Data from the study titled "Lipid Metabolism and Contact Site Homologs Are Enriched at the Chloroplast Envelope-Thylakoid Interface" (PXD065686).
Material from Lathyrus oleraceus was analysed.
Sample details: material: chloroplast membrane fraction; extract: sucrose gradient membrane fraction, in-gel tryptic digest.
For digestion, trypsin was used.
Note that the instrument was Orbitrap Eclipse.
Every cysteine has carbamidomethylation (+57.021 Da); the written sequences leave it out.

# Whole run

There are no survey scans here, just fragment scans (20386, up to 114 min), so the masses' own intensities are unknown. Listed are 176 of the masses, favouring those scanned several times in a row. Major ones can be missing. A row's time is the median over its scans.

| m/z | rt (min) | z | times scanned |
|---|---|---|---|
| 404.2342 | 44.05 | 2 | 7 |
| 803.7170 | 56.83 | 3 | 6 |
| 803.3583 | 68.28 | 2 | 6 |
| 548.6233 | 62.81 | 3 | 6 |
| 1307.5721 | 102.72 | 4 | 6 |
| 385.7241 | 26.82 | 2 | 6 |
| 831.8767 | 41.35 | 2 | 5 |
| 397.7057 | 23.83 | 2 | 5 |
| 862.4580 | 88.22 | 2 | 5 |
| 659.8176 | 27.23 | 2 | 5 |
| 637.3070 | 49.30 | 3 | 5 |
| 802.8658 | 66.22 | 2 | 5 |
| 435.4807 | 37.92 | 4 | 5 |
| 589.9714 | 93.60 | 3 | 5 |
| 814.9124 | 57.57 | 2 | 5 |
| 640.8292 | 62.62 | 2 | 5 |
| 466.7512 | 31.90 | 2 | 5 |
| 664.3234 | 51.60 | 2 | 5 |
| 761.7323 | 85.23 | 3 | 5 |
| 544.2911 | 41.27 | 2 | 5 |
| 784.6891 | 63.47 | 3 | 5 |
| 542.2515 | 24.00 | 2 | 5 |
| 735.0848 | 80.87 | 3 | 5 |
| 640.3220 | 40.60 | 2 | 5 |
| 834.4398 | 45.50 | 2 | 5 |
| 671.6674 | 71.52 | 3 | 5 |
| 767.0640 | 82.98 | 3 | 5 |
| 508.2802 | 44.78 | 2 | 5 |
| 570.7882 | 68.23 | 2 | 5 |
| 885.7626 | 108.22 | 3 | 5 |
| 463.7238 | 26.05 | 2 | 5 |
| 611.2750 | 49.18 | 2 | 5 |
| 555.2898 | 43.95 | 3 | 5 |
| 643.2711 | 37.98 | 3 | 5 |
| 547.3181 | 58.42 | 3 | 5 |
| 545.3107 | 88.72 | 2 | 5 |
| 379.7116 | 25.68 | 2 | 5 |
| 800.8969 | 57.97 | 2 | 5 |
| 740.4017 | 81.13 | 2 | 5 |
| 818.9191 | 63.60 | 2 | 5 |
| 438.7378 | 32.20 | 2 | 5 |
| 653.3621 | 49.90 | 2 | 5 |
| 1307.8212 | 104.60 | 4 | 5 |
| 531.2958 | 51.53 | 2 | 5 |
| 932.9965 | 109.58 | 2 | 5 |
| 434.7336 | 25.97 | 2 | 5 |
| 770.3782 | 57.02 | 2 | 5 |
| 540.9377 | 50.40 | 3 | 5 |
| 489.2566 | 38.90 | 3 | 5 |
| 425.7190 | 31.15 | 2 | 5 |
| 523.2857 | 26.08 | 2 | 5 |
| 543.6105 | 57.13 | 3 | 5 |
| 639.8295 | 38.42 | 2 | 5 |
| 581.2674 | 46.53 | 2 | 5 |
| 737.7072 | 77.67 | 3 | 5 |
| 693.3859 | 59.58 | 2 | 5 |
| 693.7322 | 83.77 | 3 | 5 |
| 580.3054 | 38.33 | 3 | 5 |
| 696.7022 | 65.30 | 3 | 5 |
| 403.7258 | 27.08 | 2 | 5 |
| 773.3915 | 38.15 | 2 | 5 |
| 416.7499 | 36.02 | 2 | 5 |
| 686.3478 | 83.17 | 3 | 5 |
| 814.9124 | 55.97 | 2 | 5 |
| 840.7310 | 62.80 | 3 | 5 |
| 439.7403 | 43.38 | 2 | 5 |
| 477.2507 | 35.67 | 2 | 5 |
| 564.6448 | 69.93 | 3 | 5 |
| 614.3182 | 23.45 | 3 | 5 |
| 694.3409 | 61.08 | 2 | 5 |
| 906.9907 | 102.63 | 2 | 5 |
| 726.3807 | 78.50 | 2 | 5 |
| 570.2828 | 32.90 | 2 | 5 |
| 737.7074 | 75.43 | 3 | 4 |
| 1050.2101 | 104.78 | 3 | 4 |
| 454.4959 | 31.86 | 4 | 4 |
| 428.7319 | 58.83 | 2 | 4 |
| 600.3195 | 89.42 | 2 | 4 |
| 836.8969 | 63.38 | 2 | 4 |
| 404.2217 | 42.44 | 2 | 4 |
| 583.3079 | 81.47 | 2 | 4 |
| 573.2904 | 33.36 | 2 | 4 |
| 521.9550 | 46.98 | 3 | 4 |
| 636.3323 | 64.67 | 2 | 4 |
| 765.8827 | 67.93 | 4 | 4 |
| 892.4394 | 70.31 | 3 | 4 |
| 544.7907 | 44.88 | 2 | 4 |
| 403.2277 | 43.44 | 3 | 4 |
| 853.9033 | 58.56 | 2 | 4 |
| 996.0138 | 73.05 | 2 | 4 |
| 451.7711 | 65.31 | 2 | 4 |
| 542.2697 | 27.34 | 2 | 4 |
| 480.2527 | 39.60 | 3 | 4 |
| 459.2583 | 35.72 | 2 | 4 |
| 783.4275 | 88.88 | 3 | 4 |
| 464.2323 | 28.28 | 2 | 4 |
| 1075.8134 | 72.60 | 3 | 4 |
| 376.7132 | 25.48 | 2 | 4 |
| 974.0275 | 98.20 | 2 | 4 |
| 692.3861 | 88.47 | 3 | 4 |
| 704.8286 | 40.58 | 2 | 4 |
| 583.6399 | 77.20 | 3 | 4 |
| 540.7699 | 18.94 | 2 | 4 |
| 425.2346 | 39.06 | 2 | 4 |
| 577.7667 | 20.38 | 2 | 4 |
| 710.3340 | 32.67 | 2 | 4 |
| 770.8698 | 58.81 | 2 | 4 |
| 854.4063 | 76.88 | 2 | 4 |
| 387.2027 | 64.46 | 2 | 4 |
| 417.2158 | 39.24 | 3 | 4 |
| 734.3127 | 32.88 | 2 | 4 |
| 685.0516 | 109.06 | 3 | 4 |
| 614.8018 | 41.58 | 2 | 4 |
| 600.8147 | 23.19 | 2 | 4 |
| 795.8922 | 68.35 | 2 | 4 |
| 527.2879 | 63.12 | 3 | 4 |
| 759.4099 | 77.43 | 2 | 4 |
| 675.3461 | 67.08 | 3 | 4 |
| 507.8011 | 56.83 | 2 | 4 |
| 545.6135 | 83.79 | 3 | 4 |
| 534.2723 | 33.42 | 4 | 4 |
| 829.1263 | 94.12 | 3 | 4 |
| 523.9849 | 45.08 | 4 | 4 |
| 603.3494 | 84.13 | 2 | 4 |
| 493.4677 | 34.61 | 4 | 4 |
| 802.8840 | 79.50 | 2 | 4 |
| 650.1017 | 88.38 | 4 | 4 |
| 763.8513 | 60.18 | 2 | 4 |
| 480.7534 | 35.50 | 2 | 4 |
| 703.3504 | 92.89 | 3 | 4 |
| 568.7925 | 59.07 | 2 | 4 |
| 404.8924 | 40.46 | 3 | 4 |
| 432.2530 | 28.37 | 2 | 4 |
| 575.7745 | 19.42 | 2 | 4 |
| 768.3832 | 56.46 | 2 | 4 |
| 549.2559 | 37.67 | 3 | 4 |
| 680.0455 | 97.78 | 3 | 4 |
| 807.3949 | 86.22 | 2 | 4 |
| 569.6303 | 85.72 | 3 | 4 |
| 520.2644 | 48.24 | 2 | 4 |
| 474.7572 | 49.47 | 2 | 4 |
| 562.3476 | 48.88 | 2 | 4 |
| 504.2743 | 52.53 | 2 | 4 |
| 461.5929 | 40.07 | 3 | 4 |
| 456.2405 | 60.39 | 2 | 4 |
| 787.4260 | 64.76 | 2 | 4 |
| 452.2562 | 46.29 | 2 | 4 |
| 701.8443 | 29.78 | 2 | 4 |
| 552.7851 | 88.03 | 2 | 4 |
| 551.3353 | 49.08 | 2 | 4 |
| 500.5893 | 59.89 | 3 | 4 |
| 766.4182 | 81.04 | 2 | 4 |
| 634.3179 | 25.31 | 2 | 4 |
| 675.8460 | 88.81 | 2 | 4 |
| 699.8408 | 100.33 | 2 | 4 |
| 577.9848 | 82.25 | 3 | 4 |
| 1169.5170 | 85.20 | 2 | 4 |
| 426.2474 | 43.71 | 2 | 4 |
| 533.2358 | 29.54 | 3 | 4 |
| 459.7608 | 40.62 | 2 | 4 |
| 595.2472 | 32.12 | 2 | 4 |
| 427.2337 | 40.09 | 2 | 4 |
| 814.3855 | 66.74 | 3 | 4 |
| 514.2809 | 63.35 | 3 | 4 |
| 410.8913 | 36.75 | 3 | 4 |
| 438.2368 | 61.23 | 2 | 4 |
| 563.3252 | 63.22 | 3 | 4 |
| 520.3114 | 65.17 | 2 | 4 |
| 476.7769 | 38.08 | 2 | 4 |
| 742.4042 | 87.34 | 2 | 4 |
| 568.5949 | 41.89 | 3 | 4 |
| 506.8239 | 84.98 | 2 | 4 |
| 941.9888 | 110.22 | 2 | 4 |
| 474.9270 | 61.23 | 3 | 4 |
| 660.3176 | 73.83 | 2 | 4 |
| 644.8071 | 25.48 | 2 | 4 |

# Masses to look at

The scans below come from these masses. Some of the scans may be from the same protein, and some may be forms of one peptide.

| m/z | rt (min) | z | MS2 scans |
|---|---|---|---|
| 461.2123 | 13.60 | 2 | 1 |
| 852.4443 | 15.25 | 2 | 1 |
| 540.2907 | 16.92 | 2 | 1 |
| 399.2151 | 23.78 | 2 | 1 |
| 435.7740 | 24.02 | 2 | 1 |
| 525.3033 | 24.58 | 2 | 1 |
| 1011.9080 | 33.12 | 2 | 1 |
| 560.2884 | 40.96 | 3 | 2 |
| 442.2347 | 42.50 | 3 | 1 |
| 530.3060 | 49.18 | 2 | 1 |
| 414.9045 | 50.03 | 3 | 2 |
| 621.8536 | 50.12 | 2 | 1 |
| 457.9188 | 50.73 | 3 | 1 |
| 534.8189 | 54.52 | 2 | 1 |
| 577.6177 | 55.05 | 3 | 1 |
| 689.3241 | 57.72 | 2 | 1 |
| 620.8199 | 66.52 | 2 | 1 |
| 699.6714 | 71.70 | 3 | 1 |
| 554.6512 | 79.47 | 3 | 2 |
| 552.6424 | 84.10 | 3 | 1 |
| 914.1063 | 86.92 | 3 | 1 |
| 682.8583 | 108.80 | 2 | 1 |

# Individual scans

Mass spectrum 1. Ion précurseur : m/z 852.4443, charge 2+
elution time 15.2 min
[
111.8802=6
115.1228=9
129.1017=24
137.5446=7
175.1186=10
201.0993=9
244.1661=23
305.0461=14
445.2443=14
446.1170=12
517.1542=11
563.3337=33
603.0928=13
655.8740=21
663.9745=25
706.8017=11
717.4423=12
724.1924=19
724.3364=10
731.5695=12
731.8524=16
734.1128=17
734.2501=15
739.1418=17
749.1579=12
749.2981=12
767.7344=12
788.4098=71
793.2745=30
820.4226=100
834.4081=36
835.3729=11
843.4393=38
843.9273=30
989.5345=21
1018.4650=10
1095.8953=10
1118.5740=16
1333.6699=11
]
Annotation: 788.4098 is y_14²⁺, 843.4393 is precursor-H2O²⁺, 843.9273 is precursor-NH3²⁺, 129.1017 is y_1-H2O, 244.1661 is y_2, 989.5345 is y_9, 1118.5740 is y_10, 731.8524 is y_13²⁺, 445.2443 is y_4, 1333.6699 is y_12
Proposed sequence: KLESQETSKLDNSPK 0.99
Protein: Peptidyl-prolyl cis-trans isomerase (KIW84_064279, A0A9D4WB51)

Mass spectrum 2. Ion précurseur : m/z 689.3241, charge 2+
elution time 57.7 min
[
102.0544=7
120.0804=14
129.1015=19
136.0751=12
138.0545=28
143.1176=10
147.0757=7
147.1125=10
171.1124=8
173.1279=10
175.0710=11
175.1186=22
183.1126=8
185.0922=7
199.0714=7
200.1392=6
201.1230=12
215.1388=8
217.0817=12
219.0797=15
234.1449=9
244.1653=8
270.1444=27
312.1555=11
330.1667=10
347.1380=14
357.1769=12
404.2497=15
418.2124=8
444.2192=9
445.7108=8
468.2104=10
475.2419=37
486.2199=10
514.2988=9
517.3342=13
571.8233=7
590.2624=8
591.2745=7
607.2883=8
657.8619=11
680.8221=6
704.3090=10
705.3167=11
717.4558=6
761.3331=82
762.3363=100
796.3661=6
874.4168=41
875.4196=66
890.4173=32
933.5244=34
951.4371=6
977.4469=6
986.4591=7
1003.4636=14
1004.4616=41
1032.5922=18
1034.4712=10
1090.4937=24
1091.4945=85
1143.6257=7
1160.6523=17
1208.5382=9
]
Annotation: 761.3331 is y_7, 874.4168 is y_8, 475.2419 is y_4, 270.1444 is b_3-H2O, 1090.4937 is y_10, 175.1186 is y_1, 1003.4636 is y_9, 357.1769 is b_4-H2O, 312.1555 is LSE-H2O internal, 175.0710 is b_2, 704.3090 is y_6, 486.2199 is b_5-H2O, 330.1667 is LSE internal, 418.2124 is y_3, 590.2624 is y_5, 147.0757 is a_2, 102.0544 is Imm-E
Proposed sequence: SSLSELGNDGGWR 0.99
Protein: Protein kinase domain-containing protein (KIW84_060781, A0A9D4W3U7)
Further peaks fit a co-eluting peptide: AM[Oxidation]QVDTTVLGLSK (2+), giving 147.1125 is y_1, 219.0797 is b_2, 234.1449 is y_2, 347.1380 is b_3, 404.2497 is y_4, 517.3342 is y_5, 933.5244 is y_9, 1032.5922 is y_10, 1160.6523 is y_11

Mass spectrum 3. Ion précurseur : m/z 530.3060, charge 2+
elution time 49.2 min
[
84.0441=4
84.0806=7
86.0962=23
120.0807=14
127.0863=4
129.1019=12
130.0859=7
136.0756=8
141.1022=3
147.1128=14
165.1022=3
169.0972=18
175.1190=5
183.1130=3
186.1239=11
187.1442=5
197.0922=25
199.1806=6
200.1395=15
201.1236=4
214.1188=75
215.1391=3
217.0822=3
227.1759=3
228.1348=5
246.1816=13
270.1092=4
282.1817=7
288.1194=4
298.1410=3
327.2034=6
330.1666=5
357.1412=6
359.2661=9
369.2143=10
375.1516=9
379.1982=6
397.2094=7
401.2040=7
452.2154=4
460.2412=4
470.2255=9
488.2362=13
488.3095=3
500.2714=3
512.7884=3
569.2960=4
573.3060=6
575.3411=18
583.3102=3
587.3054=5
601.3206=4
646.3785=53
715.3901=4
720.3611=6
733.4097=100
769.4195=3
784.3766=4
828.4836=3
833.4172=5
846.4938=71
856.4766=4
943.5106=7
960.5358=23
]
Annotation: 733.4097 is y_7, 214.1188 is b_2, 846.4938 is y_8, 646.3785 is y_6, 197.0922 is b_2-NH3, 960.5358 is y_9, 86.0962 is Imm-L/I, 575.3411 is y_5, 200.1395 is NL-CO internal, 147.1128 is y_1, 246.1816 is y_2, 129.1019 is y_1-H2O, 186.1239 is a_2, 359.2661 is y_3, 375.1516 is SASE internal, 84.0806 is Imm-K-NH3, 943.5106 is y_9-NH3, 130.0859 is y_1-NH3, 397.2094 is b_4-NH3, 401.2040 is ASEI internal, 327.2034 is b_3, 330.1666 is SEI internal, 228.1348 is NL internal, 84.0441 is Imm-E-H2O, 201.1236 is LS internal, 270.1092 is ASE-H2O internal, 288.1194 is ASE internal, 183.1130 is LS-H2O internal, 488.3095 is y_4, 828.4836 is y_8-H2O, 217.0822 is SE internal
Proposed sequence: VNLSASEIVK 0.99
Protein: Peptidase M3A/M3B catalytic domain-containing protein (KIW84_052828, A0A9D5AHY9)

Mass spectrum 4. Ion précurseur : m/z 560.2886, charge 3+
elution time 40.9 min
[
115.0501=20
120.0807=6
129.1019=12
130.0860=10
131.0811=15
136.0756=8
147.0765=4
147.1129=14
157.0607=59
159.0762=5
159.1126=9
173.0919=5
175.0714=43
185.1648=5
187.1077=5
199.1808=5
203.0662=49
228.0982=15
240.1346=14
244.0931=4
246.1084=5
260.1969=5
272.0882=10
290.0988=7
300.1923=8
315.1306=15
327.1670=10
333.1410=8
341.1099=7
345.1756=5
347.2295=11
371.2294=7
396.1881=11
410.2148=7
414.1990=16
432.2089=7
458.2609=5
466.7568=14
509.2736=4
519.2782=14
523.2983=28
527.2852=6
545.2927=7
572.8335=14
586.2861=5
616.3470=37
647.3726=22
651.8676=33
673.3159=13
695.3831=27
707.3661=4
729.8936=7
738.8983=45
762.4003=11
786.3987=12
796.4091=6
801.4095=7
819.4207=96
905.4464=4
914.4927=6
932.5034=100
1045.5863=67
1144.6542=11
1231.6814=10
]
Annotation: 932.5034 is y_9, 819.4207 is y_8, 1045.5863 is y_10, 203.0662 is b_2, 738.8983 is y_15²⁺, 175.0714 is a_2, 616.3470 is y_12²⁺, 651.8676 is y_13²⁺, 523.2983 is y_10²⁺, 695.3831 is y_14²⁺, 647.3726 is y_6, 131.0811 is SA-CO internal, 228.0982 is SSA-H2O internal, 466.7568 is y_9²⁺, 519.2782 is y_5, 147.1129 is y_1, 572.8335 is y_11²⁺, 129.1019 is y_1-H2O, 762.4003 is y_7, 347.2295 is y_3, 1144.6542 is y_11, 130.0860 is y_1-NH3, 272.0882 is b_3-H2O, 1231.6814 is y_12, 159.1126 is SV-CO internal, 300.1923 is SVI internal, 333.1410 is SSAS internal, 290.0988 is b_3, 729.8936 is y_15-H2O²⁺, 371.2294 is ASVI internal, 801.4095 is y_8-H2O, 410.2148 is y_8²⁺, 796.4091 is y_16²⁺, 914.4927 is y_9-H2O, 187.1077 is SV internal, 246.1084 is SSA internal, 260.1969 is y_2, 159.0762 is SA internal, 345.1756 is SASV internal
Proposed sequence: SDSSASVIIGDKGDSIK 0.99
Protein: Voltage-dependent anion-selective channel protein 2 (KIW84_025012, A0A9D4YH14)

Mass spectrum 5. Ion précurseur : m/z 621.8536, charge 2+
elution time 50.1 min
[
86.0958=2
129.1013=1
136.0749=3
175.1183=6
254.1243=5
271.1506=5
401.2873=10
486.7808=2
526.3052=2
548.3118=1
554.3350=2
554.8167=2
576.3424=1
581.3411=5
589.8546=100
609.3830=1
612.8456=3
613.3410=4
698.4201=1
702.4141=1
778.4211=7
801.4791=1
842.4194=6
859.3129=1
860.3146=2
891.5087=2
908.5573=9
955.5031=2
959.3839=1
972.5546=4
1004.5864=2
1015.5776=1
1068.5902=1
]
Annotation: 589.8546 is precursor-CH4SO²⁺, 401.2873 is y_3, 908.5573 is y_8-CH4SO, 778.4211 is b_7-CH4SO, 175.1183 is y_1, 842.4194 is b_7, 254.1243 is b_2-NH3, 271.1506 is b_2, 972.5546 is y_8, 613.3410 is precursor-NH3²⁺, 612.8456 is precursor-H2O²⁺, 486.7808 is y_8²⁺, 86.0958 is Imm-L/I, 955.5031 is b_8, 1004.5864 is b_9-CH4SO, 891.5087 is b_8-CH4SO, 1068.5902 is b_9, 698.4201 is y_6-CH4SO
Proposed sequence: NRPLM[Oxidation]VDILR 0.90
Protein: Protein kinase domain-containing protein (KIW84_060781, A0A9D4W3U7)

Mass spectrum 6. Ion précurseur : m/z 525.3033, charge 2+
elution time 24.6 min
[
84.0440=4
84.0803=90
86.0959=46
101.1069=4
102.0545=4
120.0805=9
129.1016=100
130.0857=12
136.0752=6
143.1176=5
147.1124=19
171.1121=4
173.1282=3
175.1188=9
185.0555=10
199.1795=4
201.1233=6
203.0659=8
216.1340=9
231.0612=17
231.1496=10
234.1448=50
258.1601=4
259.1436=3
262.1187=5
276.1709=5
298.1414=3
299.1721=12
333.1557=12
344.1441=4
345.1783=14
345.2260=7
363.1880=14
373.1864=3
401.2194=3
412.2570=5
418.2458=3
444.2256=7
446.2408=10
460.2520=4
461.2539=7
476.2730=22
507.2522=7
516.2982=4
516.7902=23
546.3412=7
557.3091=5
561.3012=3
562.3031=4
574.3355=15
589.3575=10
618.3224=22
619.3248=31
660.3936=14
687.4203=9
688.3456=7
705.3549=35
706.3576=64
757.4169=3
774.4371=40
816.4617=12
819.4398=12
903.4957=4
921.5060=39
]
Annotation: 129.1016 is y_1-H2O, 84.0803 is Imm-K-NH3, 234.1448 is y_2, 86.0959 is Imm-L/I, 774.4371 is y_7, 921.5060 is y_8, 516.7902 is precursor-NH3²⁺, 476.2730 is y_4, 147.1124 is y_1, 574.3355 is b_5, 660.3936 is y_6, 363.1880 is y_3, 345.1783 is y_3-H2O, 299.1721 is NAI internal, 816.4617 is b_7, 130.0857 is y_1-NH3, 333.1557 is FNA internal, 589.3575 is y_5, 446.2408 is FNAI internal, 216.1340 is y_2-H2O, 120.0805 is Imm-F, 687.4203 is b_6, 546.3412 is a_5, 444.2256 is b_4-NH3, 461.2539 is b_4, 557.3091 is b_5-NH3, 262.1187 is FN internal, 276.1709 is b_2, 412.2570 is NAII internal, 258.1601 is b_2-H2O, 84.0440 is Imm-E-H2O, 903.4957 is b_8, 516.2982 is precursor-H2O²⁺, 101.1069 is a_1, 102.0545 is Imm-E, 373.1864 is b_3-NH3, 757.4169 is y_7-NH3, 259.1436 is b_2-NH3
Proposed sequence: KFNAIIESK 0.99
Protein: Protein kinase domain-containing protein (KIW84_060781, A0A9D4W3U7)
Further peaks fit a co-eluting peptide: DDLSGTDVAR (2+), giving 175.1188 is y_1, 231.0612 is b_2, 344.1441 is b_3, 345.2260 is y_3, 460.2520 is y_4, 561.3012 is y_5, 618.3224 is y_6, 705.3549 is y_7

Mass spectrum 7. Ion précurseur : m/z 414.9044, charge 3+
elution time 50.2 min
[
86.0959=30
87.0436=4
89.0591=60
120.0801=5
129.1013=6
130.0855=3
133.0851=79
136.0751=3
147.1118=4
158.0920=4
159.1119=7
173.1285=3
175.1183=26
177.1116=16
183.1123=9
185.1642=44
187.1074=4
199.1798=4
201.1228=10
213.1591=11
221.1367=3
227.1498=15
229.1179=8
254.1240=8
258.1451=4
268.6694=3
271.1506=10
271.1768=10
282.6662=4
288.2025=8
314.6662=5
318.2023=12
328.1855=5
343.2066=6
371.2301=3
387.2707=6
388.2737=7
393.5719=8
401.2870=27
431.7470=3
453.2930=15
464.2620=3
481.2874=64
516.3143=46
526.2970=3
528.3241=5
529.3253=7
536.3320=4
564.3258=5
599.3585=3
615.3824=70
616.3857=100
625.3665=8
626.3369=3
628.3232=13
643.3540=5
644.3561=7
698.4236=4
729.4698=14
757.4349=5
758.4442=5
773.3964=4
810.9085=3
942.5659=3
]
The same neutral mass as scan 5, in a different charge state and at about the same time. The peaks in common include that scan's b_2, y_1 and y_3.
Annotation: 615.3824 is y_5, 481.2874 is b_4, 516.3143 is y_4, 86.0959 is Imm-L/I, 401.2870 is y_3, 175.1183 is y_1, 453.2930 is a_4, 628.3232 is b_5, 271.1768 is y_2-NH3, 271.1506 is b_2, 288.2025 is y_2, 254.1240 is b_2-NH3, 393.5719 is precursor-CH4SO³⁺, 564.3258 is b_5-CH4SO, 314.6662 is b_5²⁺, 328.1855 is VDI internal, 158.0920 is y_1-NH3, 698.4236 is y_6-CH4SO, 464.2620 is b_4-NH3
Proposed sequence: NRPLM[Oxidation]VDILR 0.99
Protein: Protein kinase domain-containing protein (KIW84_060781, A0A9D4W3U7)
Further peaks fit a co-eluting peptide: ISVALLDGKPAR (3+), giving 201.1228 is b_2, 343.2066 is y_3, 371.2301 is b_4, 528.3241 is y_5, 643.3540 is y_6

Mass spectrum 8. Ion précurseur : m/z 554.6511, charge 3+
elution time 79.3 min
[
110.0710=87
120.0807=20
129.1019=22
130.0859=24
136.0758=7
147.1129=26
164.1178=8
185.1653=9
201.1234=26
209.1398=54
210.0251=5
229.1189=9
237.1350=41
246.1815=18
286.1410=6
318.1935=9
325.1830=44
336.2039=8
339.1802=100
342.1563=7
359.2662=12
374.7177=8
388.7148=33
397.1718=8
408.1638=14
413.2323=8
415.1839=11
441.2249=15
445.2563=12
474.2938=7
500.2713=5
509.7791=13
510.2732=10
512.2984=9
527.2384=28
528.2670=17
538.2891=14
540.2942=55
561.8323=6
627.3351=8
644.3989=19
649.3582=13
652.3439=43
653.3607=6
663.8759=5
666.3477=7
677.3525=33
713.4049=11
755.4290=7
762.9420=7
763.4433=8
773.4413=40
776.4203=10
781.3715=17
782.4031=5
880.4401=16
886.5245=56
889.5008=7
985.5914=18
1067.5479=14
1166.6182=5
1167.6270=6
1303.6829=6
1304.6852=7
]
Annotation: 339.1802 is b_6²⁺, 110.0710 is Imm-H, 886.5245 is y_8, 540.2942 is b_5, 209.1398 is a_2, 652.3439 is b_12²⁺, 237.1350 is b_2, 773.4413 is y_7, 388.7148 is b_7²⁺, 677.3525 is b_6, 147.1129 is y_1, 201.1234 is LD-CO internal, 130.0859 is y_1-NH3, 129.1019 is y_1-H2O, 120.0807 is Imm-F, 644.3989 is y_6, 985.5914 is y_9, 246.1815 is y_2, 441.2249 is VFGH internal, 538.2891 is b_10²⁺, 649.3582 is a_6, 509.7791 is b_9²⁺, 359.2662 is y_3, 445.2563 is b_8²⁺, 415.1839 is EGLD internal, 713.4049 is y_13²⁺, 776.4203 is b_7, 229.1189 is LD internal, 318.1935 is b_3-H2O, 512.2984 is a_5, 763.4433 is y_14²⁺ 13C, 336.2039 is b_3, 1304.6852 is b_12 13C, 755.4290 is y_7-H2O, 474.2938 is y_4, 342.1563 is FGH internal, 889.5008 is b_8, 762.9420 is y_14²⁺, 286.1410 is GLD internal, 1303.6829 is b_12, 561.8323 is y_10²⁺, 663.8759 is y_12²⁺
Proposed sequence: HVVFGHVIEGLDIVK 0.99
Protein: Peptidyl-prolyl cis-trans isomerase (KIW84_064279, A0A9D4WB51)

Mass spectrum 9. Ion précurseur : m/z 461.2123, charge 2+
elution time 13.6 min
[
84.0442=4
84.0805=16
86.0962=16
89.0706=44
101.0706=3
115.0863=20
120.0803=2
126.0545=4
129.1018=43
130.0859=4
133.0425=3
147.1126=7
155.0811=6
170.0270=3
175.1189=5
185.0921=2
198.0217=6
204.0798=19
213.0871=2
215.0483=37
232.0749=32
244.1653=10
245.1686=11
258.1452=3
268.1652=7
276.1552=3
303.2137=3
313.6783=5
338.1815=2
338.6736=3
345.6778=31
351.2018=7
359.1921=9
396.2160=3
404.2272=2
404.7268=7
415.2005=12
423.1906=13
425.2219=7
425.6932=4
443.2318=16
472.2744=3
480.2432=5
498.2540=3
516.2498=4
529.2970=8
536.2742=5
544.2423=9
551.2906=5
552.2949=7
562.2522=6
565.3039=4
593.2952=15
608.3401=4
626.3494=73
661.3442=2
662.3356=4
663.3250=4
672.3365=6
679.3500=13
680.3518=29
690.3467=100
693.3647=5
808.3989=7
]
Annotation: 690.3467 is y_6, 626.3494 is y_6-CH4SO, 129.1018 is y_1-H2O, 232.0749 is b_2, 345.6778 is y_6²⁺, 204.0798 is a_2, 84.0805 is Imm-K-NH3, 86.0962 is Imm-L/I, 593.2952 is y_5, 423.1906 is y_3, 415.2005 is PGIM[Oxidation] internal, 359.1921 is y_3-CH4SO, 544.2423 is PGIM[Oxidation]E internal, 529.2970 is y_5-CH4SO, 147.1126 is y_1, 268.1652 is PGI internal, 672.3365 is y_6-H2O, 313.6783 is y_6-CH4SO²⁺, 536.2742 is y_4, 84.0442 is Imm-E-H2O, 425.6932 is y_7²⁺, 130.0859 is y_1-NH3, 472.2744 is y_4-CH4SO, 133.0425 is Imm-C(cam), 258.1452 is y_2-H2O, 276.1552 is y_2
Proposed sequence: ACPGIM[Oxidation]EK 0.99
Protein: Protein kinase domain-containing protein (KIW84_060781, A0A9D4W3U7)

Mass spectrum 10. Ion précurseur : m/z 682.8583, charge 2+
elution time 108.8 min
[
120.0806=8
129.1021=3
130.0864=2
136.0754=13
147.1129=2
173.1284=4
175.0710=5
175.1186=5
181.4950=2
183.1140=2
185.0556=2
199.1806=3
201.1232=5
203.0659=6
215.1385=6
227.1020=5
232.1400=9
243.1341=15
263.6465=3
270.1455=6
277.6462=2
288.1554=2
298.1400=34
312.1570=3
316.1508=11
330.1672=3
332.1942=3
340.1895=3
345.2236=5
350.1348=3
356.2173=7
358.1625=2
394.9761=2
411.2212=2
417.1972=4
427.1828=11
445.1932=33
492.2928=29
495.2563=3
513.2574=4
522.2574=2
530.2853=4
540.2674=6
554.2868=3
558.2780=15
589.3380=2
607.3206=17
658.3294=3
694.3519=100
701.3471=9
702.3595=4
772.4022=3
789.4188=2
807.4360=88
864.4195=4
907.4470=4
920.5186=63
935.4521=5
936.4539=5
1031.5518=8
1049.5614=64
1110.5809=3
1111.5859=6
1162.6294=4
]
Annotation: 694.3519 is y_6, 807.4360 is y_7, 1049.5614 is y_9, 920.5186 is y_8, 298.1400 is b_3-H2O, 445.1932 is b_4, 492.2928 is y_4, 607.3206 is y_5, 558.2780 is b_5, 243.1341 is IE internal, 316.1508 is b_3, 427.1828 is b_4-H2O, 232.1400 is y_2, 1031.5518 is y_9-H2O, 120.0806 is Imm-F, 356.2173 is IEL internal, 540.2674 is b_5-H2O, 215.1385 is IE-CO internal, 203.0659 is b_2, 175.1186 is y_1, 201.1232 is SI internal, 345.2236 is y_3, 175.0710 is a_2, 530.2853 is a_5, 173.1284 is SI-CO internal, 417.1972 is a_4, 330.1672 is SIE internal, 312.1570 is SIE-H2O internal, 350.1348 is SDF internal, 185.0556 is b_2-H2O, 288.1554 is a_3, 183.1140 is SI-H2O internal, 789.4188 is y_7-H2O
Proposed sequence: DSIELISDFLGR 0.99
Protein: Peptidase M3A/M3B catalytic domain-containing protein (KIW84_052828, A0A9D5AHY9)
Further peaks fit a co-eluting peptide: RHPYFYAPELLYYANK (3+), giving 147.1129 is y_1, 332.1942 is y_3, 495.2563 is y_4, 554.2868 is b_4, 701.3471 is b_5, 864.4195 is b_6, 935.4521 is b_7, 1110.5809 is y_9

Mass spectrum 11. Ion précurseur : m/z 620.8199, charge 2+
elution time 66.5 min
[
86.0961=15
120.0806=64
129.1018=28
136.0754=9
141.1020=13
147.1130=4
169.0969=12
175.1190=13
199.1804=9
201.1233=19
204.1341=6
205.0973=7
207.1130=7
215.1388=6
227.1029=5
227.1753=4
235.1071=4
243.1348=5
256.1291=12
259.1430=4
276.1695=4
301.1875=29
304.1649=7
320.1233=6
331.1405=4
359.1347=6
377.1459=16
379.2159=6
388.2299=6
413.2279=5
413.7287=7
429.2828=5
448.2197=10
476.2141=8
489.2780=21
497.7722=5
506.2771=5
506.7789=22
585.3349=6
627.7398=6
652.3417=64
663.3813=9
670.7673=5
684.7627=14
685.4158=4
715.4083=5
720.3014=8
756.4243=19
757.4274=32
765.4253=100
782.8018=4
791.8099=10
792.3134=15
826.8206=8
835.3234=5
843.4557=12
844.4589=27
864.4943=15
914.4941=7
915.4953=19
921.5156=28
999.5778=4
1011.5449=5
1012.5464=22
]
Annotation: 765.4253 is y_7, 120.0806 is Imm-F, 652.3417 is y_6, 921.5156 is y_9, 489.2780 is y_5, 377.1459 is b_4, 864.4943 is y_8, 86.0961 is Imm-L/I, 175.1190 is y_1, 448.2197 is a_5, 136.0754 is Imm-Y, 476.2141 is b_5, 304.1649 is FGV internal, 205.0973 is FG internal, 388.2299 is y_4, 359.1347 is b_4-H2O, 320.1233 is b_3
Proposed sequence: GDFGVLYTAAAR 0.99
Protein: Amine oxidase domain-containing protein (KIW84_040008, A0A9D4X8V3)

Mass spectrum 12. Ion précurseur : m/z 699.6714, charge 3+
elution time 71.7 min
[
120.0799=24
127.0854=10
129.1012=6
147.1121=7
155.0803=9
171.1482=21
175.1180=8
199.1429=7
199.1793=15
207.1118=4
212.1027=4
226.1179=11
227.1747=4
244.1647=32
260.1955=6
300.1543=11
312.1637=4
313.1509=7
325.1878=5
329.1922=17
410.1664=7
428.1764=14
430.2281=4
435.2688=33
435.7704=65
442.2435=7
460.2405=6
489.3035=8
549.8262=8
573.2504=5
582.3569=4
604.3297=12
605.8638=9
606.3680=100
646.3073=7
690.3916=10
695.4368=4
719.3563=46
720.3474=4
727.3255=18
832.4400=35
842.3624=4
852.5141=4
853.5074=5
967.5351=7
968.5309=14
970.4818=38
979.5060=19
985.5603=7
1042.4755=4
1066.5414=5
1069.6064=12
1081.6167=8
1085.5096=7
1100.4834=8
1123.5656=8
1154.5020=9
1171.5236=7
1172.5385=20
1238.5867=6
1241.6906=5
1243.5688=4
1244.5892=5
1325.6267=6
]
Annotation: 719.3563 is y_6, 832.4400 is y_7, 120.0799 is Imm-F, 171.1482 is a_2, 979.5060 is y_8, 604.3297 is y_5, 1123.5656 is y_10, 489.3035 is y_4, 1100.4834 is b_12-H2O, 199.1429 is b_2, 147.1121 is y_1, 129.1012 is y_1-H2O, 1325.6267 is y_12, 1238.5867 is y_11, 260.1955 is y_2, 1066.5414 is y_9, 325.1878 is b_4-H2O, 430.2281 is b_5
Proposed sequence: VVSGSVDQSDGSFLDDTQLK 0.99
Protein: Ferredoxin (KIW84_074410, A0A9D4VU09)

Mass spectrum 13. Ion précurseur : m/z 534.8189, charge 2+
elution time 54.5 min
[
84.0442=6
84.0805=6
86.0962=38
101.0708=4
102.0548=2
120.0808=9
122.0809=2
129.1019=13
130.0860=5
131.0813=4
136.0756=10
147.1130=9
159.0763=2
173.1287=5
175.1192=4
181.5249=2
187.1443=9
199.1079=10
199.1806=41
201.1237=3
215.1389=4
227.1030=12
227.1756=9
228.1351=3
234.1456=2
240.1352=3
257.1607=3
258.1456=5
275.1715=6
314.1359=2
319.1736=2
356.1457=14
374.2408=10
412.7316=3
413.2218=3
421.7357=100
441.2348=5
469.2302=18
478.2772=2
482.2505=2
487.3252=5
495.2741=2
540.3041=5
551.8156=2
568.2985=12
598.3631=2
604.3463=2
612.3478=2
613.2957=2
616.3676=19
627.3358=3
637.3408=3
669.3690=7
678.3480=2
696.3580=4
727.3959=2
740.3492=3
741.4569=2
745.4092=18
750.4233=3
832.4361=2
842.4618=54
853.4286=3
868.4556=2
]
Annotation: 421.7357 is y_7²⁺, 842.4618 is y_7, 199.1806 is a_2, 86.0962 is Imm-L/I, 616.3676 is y_5, 745.4092 is y_6, 469.2302 is LPEE internal, 356.1457 is PEE internal, 129.1019 is y_1-H2O, 227.1030 is PE internal, 568.2985 is PEEIV internal, 199.1079 is PE-CO internal, 374.2408 is y_3, 227.1756 is b_2, 147.1130 is y_1, 84.0442 is Imm-E-H2O, 275.1715 is y_2, 84.0805 is Imm-K-NH3, 487.3252 is y_4, 258.1456 is y_2-NH3, 130.0860 is y_1-NH3, 696.3580 is PEEIVQ internal, 101.0708 is Imm-Q, 228.1351 is VQ internal, 257.1607 is y_2-H2O, 413.2218 is y_7-NH3²⁺, 412.7316 is y_7-H2O²⁺, 478.2772 is y_8²⁺, 727.3959 is y_6-H2O, 102.0548 is Imm-E
Proposed sequence: LLPEEIVQK 0.99
Protein: Amine oxidase domain-containing protein (KIW84_040008, A0A9D4X8V3)

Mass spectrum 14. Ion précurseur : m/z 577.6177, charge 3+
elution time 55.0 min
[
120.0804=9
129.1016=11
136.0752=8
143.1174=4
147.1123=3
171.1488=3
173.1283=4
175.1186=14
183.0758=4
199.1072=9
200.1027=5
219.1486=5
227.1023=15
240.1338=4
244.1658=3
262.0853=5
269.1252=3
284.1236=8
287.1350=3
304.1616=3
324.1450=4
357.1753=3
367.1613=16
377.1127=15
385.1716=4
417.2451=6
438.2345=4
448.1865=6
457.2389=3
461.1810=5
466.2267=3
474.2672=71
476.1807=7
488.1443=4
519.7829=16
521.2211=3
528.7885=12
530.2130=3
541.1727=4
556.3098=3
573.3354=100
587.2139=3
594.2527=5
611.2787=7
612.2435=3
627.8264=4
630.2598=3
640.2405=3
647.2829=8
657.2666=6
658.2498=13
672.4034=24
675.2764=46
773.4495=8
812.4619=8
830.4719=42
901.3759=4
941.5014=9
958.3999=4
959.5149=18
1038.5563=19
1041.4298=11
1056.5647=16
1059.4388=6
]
Annotation: 573.3354 is y_5, 474.2672 is y_4, 675.2764 is b_6, 830.4719 is y_8, 672.4034 is y_6, 1038.5563 is y_10-H2O, 959.5149 is y_9, 519.7829 is y_10-H2O²⁺, 1056.5647 is y_10, 227.1023 is PE internal, 377.1127 is NM[Oxidation]D internal, 175.1186 is y_1, 658.2498 is b_6-NH3, 528.7885 is y_10²⁺, 1041.4298 is b_10-H2O, 199.1072 is PE-CO internal, 941.5014 is y_9-H2O, 647.2829 is a_6, 773.4495 is y_7, 284.1236 is PEG internal, 812.4619 is y_8-H2O, 476.1807 is NM[Oxidation]DV internal, 611.2787 is b_6-CH4SO, 417.2451 is y_3, 1059.4388 is b_10, 657.2666 is b_6-H2O, 200.1027 is b_2, 262.0853 is NM[Oxidation] internal, 461.1810 is b_4, 183.0758 is b_2-NH3, 385.1716 is PEGT internal, 958.3999 is b_9, 901.3759 is b_8, 287.1350 is y_2-NH3, 304.1616 is y_2, 457.2389 is y_4-NH3, 556.3098 is y_5-NH3
Proposed sequence: AQNM[Oxidation]DVPEGTVVGLER 0.99
Protein: Protein kinase domain-containing protein (KIW84_060781, A0A9D4W3U7)

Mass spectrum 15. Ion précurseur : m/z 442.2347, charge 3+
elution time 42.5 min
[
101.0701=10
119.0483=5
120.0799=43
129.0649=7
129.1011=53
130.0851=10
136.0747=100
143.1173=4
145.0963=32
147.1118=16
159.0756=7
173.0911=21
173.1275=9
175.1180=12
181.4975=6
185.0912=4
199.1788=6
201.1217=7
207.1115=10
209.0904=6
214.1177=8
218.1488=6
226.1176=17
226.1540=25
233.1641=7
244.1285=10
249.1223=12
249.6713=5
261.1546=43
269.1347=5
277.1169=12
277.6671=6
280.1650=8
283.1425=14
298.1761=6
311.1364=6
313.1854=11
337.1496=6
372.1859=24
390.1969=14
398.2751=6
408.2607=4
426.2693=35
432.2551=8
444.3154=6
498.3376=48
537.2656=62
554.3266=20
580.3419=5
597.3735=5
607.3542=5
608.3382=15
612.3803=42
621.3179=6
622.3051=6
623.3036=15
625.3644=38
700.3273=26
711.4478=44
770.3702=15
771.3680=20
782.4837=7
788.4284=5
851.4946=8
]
Annotation: 136.0747 is Imm-Y, 537.2656 is y_4, 129.1011 is y_1-H2O, 261.1546 is y_2, 120.0799 is Imm-F, 625.3644 is b_6, 426.2693 is b_4, 700.3273 is y_5, 226.1540 is b_2, 372.1859 is y_3-H2O, 554.3266 is b_5, 771.3680 is y_6, 147.1118 is y_1, 608.3382 is b_6-NH3, 390.1969 is y_3, 283.1425 is YF-CO internal, 277.1169 is FE internal, 249.1223 is FE-CO internal, 313.1854 is b_3, 244.1285 is y_2-NH3, 130.0851 is y_1-NH3, 101.0701 is Imm-Q, 173.1275 is SI-CO internal, 280.1650 is PSI-H2O internal, 201.1217 is SI internal, 311.1364 is YF internal, 277.6671 is b_5²⁺, 398.2751 is a_4, 298.1761 is PSI internal, 269.1347 is y_4²⁺, 788.4284 is b_7, 597.3735 is a_6, 607.3542 is b_6-H2O, 408.2607 is b_4-H2O, 185.0912 is PS internal
Proposed sequence: KPSIQAYFENK 0.99
Protein: Peptidase M3A/M3B catalytic domain-containing protein (KIW84_052828, A0A9D5AHY9)

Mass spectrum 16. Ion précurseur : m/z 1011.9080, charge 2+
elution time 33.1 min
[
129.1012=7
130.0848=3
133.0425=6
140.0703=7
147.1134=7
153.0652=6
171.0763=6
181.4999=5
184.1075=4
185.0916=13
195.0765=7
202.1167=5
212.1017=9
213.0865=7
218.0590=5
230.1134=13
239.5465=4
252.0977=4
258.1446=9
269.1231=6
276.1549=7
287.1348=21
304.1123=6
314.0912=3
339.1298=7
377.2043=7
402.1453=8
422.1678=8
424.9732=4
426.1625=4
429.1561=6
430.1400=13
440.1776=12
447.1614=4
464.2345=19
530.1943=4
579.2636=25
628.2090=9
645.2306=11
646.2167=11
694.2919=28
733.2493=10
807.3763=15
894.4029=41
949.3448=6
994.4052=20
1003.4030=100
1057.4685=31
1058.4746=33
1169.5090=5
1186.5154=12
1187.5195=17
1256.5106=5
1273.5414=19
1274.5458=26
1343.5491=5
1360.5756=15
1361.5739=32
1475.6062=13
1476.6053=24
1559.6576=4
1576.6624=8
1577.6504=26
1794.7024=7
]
Annotation: 1003.4030 is precursor-NH3²⁺, 894.4029 is y_8, 1058.4746 is y_9 13C, 1057.4685 is y_9, 694.2919 is y_6, 1274.5458 is y_11 13C, 579.2636 is y_5, 287.1348 is b_3, 464.2345 is y_4, 1273.5414 is y_11, 1187.5195 is y_10 13C, 1360.5756 is y_12, 807.3763 is y_7, 430.1400 is b_4-NH3, 230.1134 is b_2, 1475.6062 is y_13, 1186.5154 is y_10, 646.2167 is b_6-NH3, 645.2306 is b_6-H2O, 733.2493 is b_7-NH3, 212.1017 is b_2-H2O, 258.1446 is y_2-H2O, 1576.6624 is y_14, 213.0865 is b_2-NH3, 276.1549 is y_2, 147.1134 is y_1, 377.2043 is y_3, 129.1012 is y_1-H2O, 133.0425 is Imm-C(cam), 269.1231 is b_3-H2O, 429.1561 is b_4-H2O, 304.1123 is TDS internal, 218.0590 is GC internal, 202.1167 is a_2, 1256.5106 is y_11-NH3, 1343.5491 is y_12-NH3, 447.1614 is b_4, 530.1943 is b_5-H2O, 130.0848 is y_1-NH3
Proposed sequence: QTGCTDSSEYSLDDSTEK 0.99
Protein: Tic22-like family protein (KIW84_012783, A0A9D5BIU7)

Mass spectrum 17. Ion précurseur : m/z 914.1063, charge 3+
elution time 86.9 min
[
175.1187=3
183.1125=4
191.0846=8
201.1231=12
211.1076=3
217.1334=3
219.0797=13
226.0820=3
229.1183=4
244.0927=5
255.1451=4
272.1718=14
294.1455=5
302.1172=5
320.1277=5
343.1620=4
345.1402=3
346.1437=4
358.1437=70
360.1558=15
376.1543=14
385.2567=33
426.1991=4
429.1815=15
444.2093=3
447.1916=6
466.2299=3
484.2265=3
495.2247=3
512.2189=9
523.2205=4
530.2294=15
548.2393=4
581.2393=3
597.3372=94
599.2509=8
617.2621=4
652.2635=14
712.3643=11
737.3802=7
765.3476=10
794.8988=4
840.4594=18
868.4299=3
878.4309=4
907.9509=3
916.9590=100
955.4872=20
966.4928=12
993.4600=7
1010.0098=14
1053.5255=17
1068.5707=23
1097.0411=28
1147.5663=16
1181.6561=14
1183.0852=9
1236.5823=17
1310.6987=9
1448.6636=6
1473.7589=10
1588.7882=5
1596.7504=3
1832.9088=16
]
Annotation: 916.9590 is y_15²⁺, 597.3372 is y_5, 358.1437 is b_3-H2O, 385.2567 is y_3, 1097.0411 is y_19²⁺, 1068.5707 is y_9, 955.4872 is y_8, 840.4594 is y_7, 1053.5255 is y_18²⁺, 1832.9088 is y_15, 1147.5663 is y_20²⁺, 530.2294 is b_5-H2O, 360.1558 is PFD internal, 429.1815 is b_4-H2O, 652.2635 is PFDYE internal, 376.1543 is b_3, 1010.0098 is y_17²⁺, 272.1718 is y_2, 1181.6561 is y_10, 219.0797 is M[Oxidation]A internal, 966.4928 is y_16²⁺, 201.1231 is a_2, 712.3643 is y_6, 765.3476 is PFDYEI internal, 1473.7589 is y_12, 1310.6987 is y_11, 1183.0852 is y_21²⁺, 191.0846 is M[Oxidation]A-CO internal, 737.3802 is y_12²⁺, 447.1916 is b_4, 302.1172 is M[Oxidation]AT-H2O internal, 320.1277 is M[Oxidation]AT internal, 1588.7882 is y_13, 523.2205 is PFDY internal, 229.1183 is b_2, 617.2621 is b_6-H2O, 794.8988 is y_13²⁺, 548.2393 is b_5, 255.1451 is y_2-NH3, 907.9509 is y_15-H2O²⁺, 868.4299 is y_14²⁺, 175.1187 is y_1, 211.1076 is b_2-H2O
Proposed sequence: EVM[Oxidation]ATSSSVPFDYEILDKDPDIPR 0.99
Protein: Protein kinase domain-containing protein (KIW84_060781, A0A9D4W3U7)

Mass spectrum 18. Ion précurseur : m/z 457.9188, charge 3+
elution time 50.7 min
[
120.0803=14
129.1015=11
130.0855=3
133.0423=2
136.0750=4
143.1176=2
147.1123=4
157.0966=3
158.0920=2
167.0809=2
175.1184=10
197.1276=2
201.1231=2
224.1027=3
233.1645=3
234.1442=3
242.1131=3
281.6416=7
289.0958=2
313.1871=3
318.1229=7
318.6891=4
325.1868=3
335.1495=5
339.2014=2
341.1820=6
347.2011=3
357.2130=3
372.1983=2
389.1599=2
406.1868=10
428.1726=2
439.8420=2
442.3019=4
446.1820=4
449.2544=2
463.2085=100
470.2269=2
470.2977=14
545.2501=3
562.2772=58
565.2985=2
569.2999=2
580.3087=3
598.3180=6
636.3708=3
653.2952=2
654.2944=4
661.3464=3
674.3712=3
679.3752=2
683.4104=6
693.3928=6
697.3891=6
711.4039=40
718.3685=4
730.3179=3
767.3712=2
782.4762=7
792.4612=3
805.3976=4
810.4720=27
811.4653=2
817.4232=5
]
Annotation: 463.2085 is y_4, 562.2772 is y_5, 711.4039 is b_7, 810.4720 is b_8, 470.2977 is b_4, 129.1015 is GV-CO internal, 175.1184 is y_1, 406.1868 is y_3, 281.6416 is y_5²⁺, 782.4762 is a_8, 318.1229 is y_2-NH3, 693.3928 is b_7-H2O, 341.1820 is PSGV internal, 683.4104 is a_7, 335.1495 is y_2, 442.3019 is a_4, 446.1820 is y_4-NH3, 318.6891 is b_6-H2O²⁺, 805.3976 is y_8, 718.3685 is y_7, 792.4612 is b_8-H2O, 313.1871 is GVVG internal, 157.0966 is GV internal, 545.2501 is y_5-NH3, 242.1131 is PSG internal, 661.3464 is y_6, 357.2130 is b_3, 347.2011 is b_7-H2O²⁺, 636.3708 is b_6-H2O, 224.1027 is PSG-H2O internal, 133.0423 is Imm-C(cam), 158.0920 is y_1-NH3, 339.2014 is b_3-H2O, 289.0958 is GAC internal, 389.1599 is y_3-NH3
Proposed sequence: KLDIPSGVVGACR 0.99
Protein: Tic22-like family protein (KIW84_012783, A0A9D5BIU7)

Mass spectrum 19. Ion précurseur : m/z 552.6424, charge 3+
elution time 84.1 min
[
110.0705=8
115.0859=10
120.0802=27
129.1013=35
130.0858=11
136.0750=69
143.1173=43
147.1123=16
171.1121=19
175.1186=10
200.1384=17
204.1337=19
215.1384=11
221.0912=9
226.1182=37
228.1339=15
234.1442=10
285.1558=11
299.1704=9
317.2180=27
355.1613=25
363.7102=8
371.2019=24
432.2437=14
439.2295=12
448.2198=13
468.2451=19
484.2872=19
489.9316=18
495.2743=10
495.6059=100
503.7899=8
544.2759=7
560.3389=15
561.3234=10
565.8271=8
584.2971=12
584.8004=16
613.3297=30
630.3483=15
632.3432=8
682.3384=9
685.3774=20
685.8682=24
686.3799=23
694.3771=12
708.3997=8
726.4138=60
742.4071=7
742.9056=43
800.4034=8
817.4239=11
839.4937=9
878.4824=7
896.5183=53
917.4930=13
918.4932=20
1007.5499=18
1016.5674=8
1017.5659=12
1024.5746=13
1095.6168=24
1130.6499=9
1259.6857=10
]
Annotation: 136.0750 is Imm-Y, 726.4138 is y_6, 896.5183 is y_8, 129.1013 is y_1-H2O, 613.3297 is y_5, 1095.6168 is y_10, 371.2019 is y_3, 484.2872 is y_4, 1007.5499 is y_9-NH3, 147.1123 is y_1, 1024.5746 is y_9, 448.2198 is b_4, 285.1558 is GIN internal, 817.4239 is b_8, 130.0858 is y_1-NH3, 234.1442 is y_2, 839.4937 is y_7, 299.1704 is NLA internal, 221.0912 is b_2, 708.3997 is y_6-H2O, 632.3432 is b_6, 503.7899 is y_9-H2O²⁺, 110.0705 is Imm-H, 363.7102 is y_6²⁺, 544.2759 is b_5-NH3
Proposed sequence: YGINLAQGILELHSK 0.99
Protein: Protein kinase domain-containing protein (KIW84_060781, A0A9D4W3U7)
Further peaks fit a co-eluting peptide: VAPQELVDEIKDIGK (3+), giving 171.1121 is b_2, 204.1337 is y_2, 317.2180 is y_3, 432.2437 is y_4, 560.3389 is y_5, 917.4930 is y_8, 1016.5674 is y_9

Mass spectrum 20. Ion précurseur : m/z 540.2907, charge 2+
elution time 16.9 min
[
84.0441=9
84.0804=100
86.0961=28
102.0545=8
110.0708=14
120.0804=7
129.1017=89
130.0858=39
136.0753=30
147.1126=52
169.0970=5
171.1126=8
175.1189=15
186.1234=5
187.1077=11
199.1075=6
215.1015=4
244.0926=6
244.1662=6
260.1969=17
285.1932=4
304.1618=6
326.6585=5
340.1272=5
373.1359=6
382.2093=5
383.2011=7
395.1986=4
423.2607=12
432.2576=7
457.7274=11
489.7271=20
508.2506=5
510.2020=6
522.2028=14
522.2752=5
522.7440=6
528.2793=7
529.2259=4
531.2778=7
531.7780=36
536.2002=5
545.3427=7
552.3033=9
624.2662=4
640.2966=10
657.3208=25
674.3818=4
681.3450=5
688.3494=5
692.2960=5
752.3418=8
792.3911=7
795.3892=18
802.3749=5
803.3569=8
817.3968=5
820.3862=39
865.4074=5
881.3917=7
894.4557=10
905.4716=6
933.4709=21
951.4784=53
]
Annotation: 84.0804 is Imm-K-NH3, 129.1017 is y_1-H2O, 951.4784 is y_8, 147.1126 is y_1, 130.0858 is y_1-NH3, 820.3862 is b_7, 531.7780 is precursor-NH3²⁺, 136.0753 is Imm-Y, 86.0961 is Imm-L/I, 657.3208 is b_6, 933.4709 is b_8, 795.3892 is y_6, 260.1969 is y_2, 423.2607 is y_3, 894.4557 is y_7, 640.2966 is b_6-NH3, 552.3033 is y_4, 84.0441 is Imm-E-H2O, 102.0545 is Imm-E, 803.3569 is b_7-NH3, 792.3911 is a_7, 528.2793 is b_5, 373.1359 is NEE internal, 244.0926 is NE internal, 905.4716 is a_8, 169.0970 is b_2-NH3, 382.2093 is b_4-NH3, 536.2002 is NEEY internal, 681.3450 is y_5, 186.1234 is b_2, 802.3749 is b_7-H2O, 285.1932 is b_3
Proposed sequence: KGVNEEYLK 0.99
Protein: Tic22-like family protein (KIW84_012783, A0A9D5BIU7)

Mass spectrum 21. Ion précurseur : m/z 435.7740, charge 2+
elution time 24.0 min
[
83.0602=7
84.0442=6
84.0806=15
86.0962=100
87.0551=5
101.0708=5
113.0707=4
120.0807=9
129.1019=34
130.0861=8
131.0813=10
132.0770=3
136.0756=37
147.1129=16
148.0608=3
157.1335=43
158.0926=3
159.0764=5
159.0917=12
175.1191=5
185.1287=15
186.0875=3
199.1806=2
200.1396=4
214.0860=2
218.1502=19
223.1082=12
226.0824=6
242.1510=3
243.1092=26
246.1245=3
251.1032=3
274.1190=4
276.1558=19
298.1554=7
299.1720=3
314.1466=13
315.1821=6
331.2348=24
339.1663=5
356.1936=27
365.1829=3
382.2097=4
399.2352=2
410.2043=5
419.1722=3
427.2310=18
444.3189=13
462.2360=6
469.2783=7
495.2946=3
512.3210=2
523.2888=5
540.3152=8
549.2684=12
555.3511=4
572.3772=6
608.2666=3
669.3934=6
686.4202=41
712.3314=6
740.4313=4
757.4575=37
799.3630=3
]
Annotation: 86.0962 is Imm-L/I, 157.1335 is a_2, 686.4202 is y_6, 757.4575 is y_7, 129.1019 is y_1-H2O, 356.1936 is NQI internal, 243.1092 is NQ internal, 331.2348 is y_3, 218.1502 is y_2, 427.2310 is b_4, 147.1129 is y_1, 84.0806 is Imm-K-NH3, 185.1287 is b_2, 314.1466 is ANQ internal, 444.3189 is y_4, 130.0861 is y_1-NH3, 540.3152 is b_5, 469.2783 is NQII internal, 572.3772 is y_5, 84.0442 is Imm-Q-NH3, 669.3934 is y_6-NH3, 410.2043 is b_4-NH3, 101.0708 is Imm-Q, 87.0551 is Imm-N, 523.2888 is b_5-NH3, 740.4313 is y_7-NH3, 555.3511 is y_5-NH3, 200.1396 is y_2-H2O, 158.0926 is AN-CO internal, 186.0875 is AN internal, 299.1720 is b_3, 242.1510 is QI internal, 512.3210 is a_5, 399.2352 is a_4
Proposed sequence: LANQIIAK 0.99
Protein: Peptidase M3A/M3B catalytic domain-containing protein (KIW84_052828, A0A9D5AHY9)

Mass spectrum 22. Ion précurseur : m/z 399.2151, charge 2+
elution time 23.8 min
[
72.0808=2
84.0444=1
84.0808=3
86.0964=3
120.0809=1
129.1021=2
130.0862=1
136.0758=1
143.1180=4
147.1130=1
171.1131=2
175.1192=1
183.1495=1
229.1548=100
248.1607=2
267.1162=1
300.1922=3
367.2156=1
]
Annotation: 86.0964 is Imm-L/I, 84.0808 is Imm-K-NH3, 129.1021 is y_1-H2O, 248.1607 is y_2, 120.0809 is Imm-F, 147.1130 is y_1, 130.0862 is y_1-NH3, 367.2156 is precursor-CH4SO²⁺, 267.1162 is a_2
Proposed sequence: M[Oxidation]FAAITK 0.90
Protein: Tic22-like family protein (KIW84_012783, A0A9D5BIU7)

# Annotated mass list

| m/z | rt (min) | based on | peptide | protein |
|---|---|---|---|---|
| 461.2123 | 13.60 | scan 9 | ACPGIM[Oxidation]EK | Protein kinase domain-containing protein (A0A9D4W3U7) |
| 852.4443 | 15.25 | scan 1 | KLESQETSKLDNSPK | Peptidyl-prolyl cis-trans isomerase (A0A9D4WB51) |
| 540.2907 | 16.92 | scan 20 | KGVNEEYLK | Tic22-like family protein (A0A9D5BIU7) |
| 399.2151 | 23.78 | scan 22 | M[Oxidation]FAAITK | Tic22-like family protein (A0A9D5BIU7) |
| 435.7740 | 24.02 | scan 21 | LANQIIAK | Peptidase M3A/M3B catalytic domain-containing protein (A0A9D5AHY9) |
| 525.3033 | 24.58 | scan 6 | KFNAIIESK | Protein kinase domain-containing protein (A0A9D4W3U7) |
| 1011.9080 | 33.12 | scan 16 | QTGCTDSSEYSLDDSTEK | Tic22-like family protein (A0A9D5BIU7) |
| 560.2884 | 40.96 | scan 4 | SDSSASVIIGDKGDSIK | Voltage-dependent anion-selective channel protein 2 (A0A9D4YH14) |
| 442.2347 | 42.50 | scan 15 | KPSIQAYFENK | Peptidase M3A/M3B catalytic domain-containing protein (A0A9D5AHY9) |
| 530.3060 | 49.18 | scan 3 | VNLSASEIVK | Peptidase M3A/M3B catalytic domain-containing protein (A0A9D5AHY9) |
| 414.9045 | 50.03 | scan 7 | NRPLM[Oxidation]VDILR | Protein kinase domain-containing protein (A0A9D4W3U7) |
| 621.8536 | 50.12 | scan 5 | NRPLM[Oxidation]VDILR | Protein kinase domain-containing protein (A0A9D4W3U7) |
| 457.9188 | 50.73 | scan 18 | KLDIPSGVVGACR | Tic22-like family protein (A0A9D5BIU7) |
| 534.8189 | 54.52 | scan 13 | LLPEEIVQK | Amine oxidase domain-containing protein (A0A9D4X8V3) |
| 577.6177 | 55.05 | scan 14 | AQNM[Oxidation]DVPEGTVVGLER | Protein kinase domain-containing protein (A0A9D4W3U7) |
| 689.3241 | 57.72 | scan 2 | SSLSELGNDGGWR | Protein kinase domain-containing protein (A0A9D4W3U7) |
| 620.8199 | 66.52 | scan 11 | GDFGVLYTAAAR | Amine oxidase domain-containing protein (A0A9D4X8V3) |
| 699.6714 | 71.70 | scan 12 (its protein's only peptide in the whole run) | VVSGSVDQSDGSFLDDTQLK | Ferredoxin (A0A9D4VU09) (rests on one peptide) |
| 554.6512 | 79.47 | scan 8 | HVVFGHVIEGLDIVK | Peptidyl-prolyl cis-trans isomerase (A0A9D4WB51) |
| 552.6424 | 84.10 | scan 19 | YGINLAQGILELHSK | Protein kinase domain-containing protein (A0A9D4W3U7) |
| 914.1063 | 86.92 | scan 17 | EVM[Oxidation]ATSSSVPFDYEILDKDPDIPR | Protein kinase domain-containing protein (A0A9D4W3U7) |
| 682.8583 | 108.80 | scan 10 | DSIELISDFLGR | Peptidase M3A/M3B catalytic domain-containing protein (A0A9D5AHY9) |

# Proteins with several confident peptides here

- Scans 1 and 8: 2 peptides of Peptidyl-prolyl cis-trans isomerase (KIW84_064279, A0A9D4WB51). These scans cover residues 203-232 of its 247 residues.
- Scans 2, 5, 6, 7, 9, 14, 17 and 19: 7 peptides of Protein kinase domain-containing protein (KIW84_060781, A0A9D4W3U7). These scans cover residues 4-27, 154-168, 298-307, 311-323, 366-381, 540-547 and 586-594 of its 631 residues.
- Scans 3, 10, 15 and 21: 4 peptides of Peptidase M3A/M3B catalytic domain-containing protein (KIW84_052828, A0A9D5AHY9). These scans cover residues 61-78 and 681-703 of its 709 residues.
- Scans 11 and 13: 2 peptides of Amine oxidase domain-containing protein (KIW84_040008, A0A9D4X8V3). These scans cover residues 211-222 and 371-379 of its 587 residues.
- Scans 16, 18, 20 and 22: 4 peptides of Tic22-like family protein (KIW84_012783, A0A9D5BIU7). These scans cover residues 136-142, 165-177, 389-406 and 412-420 of its 508 residues.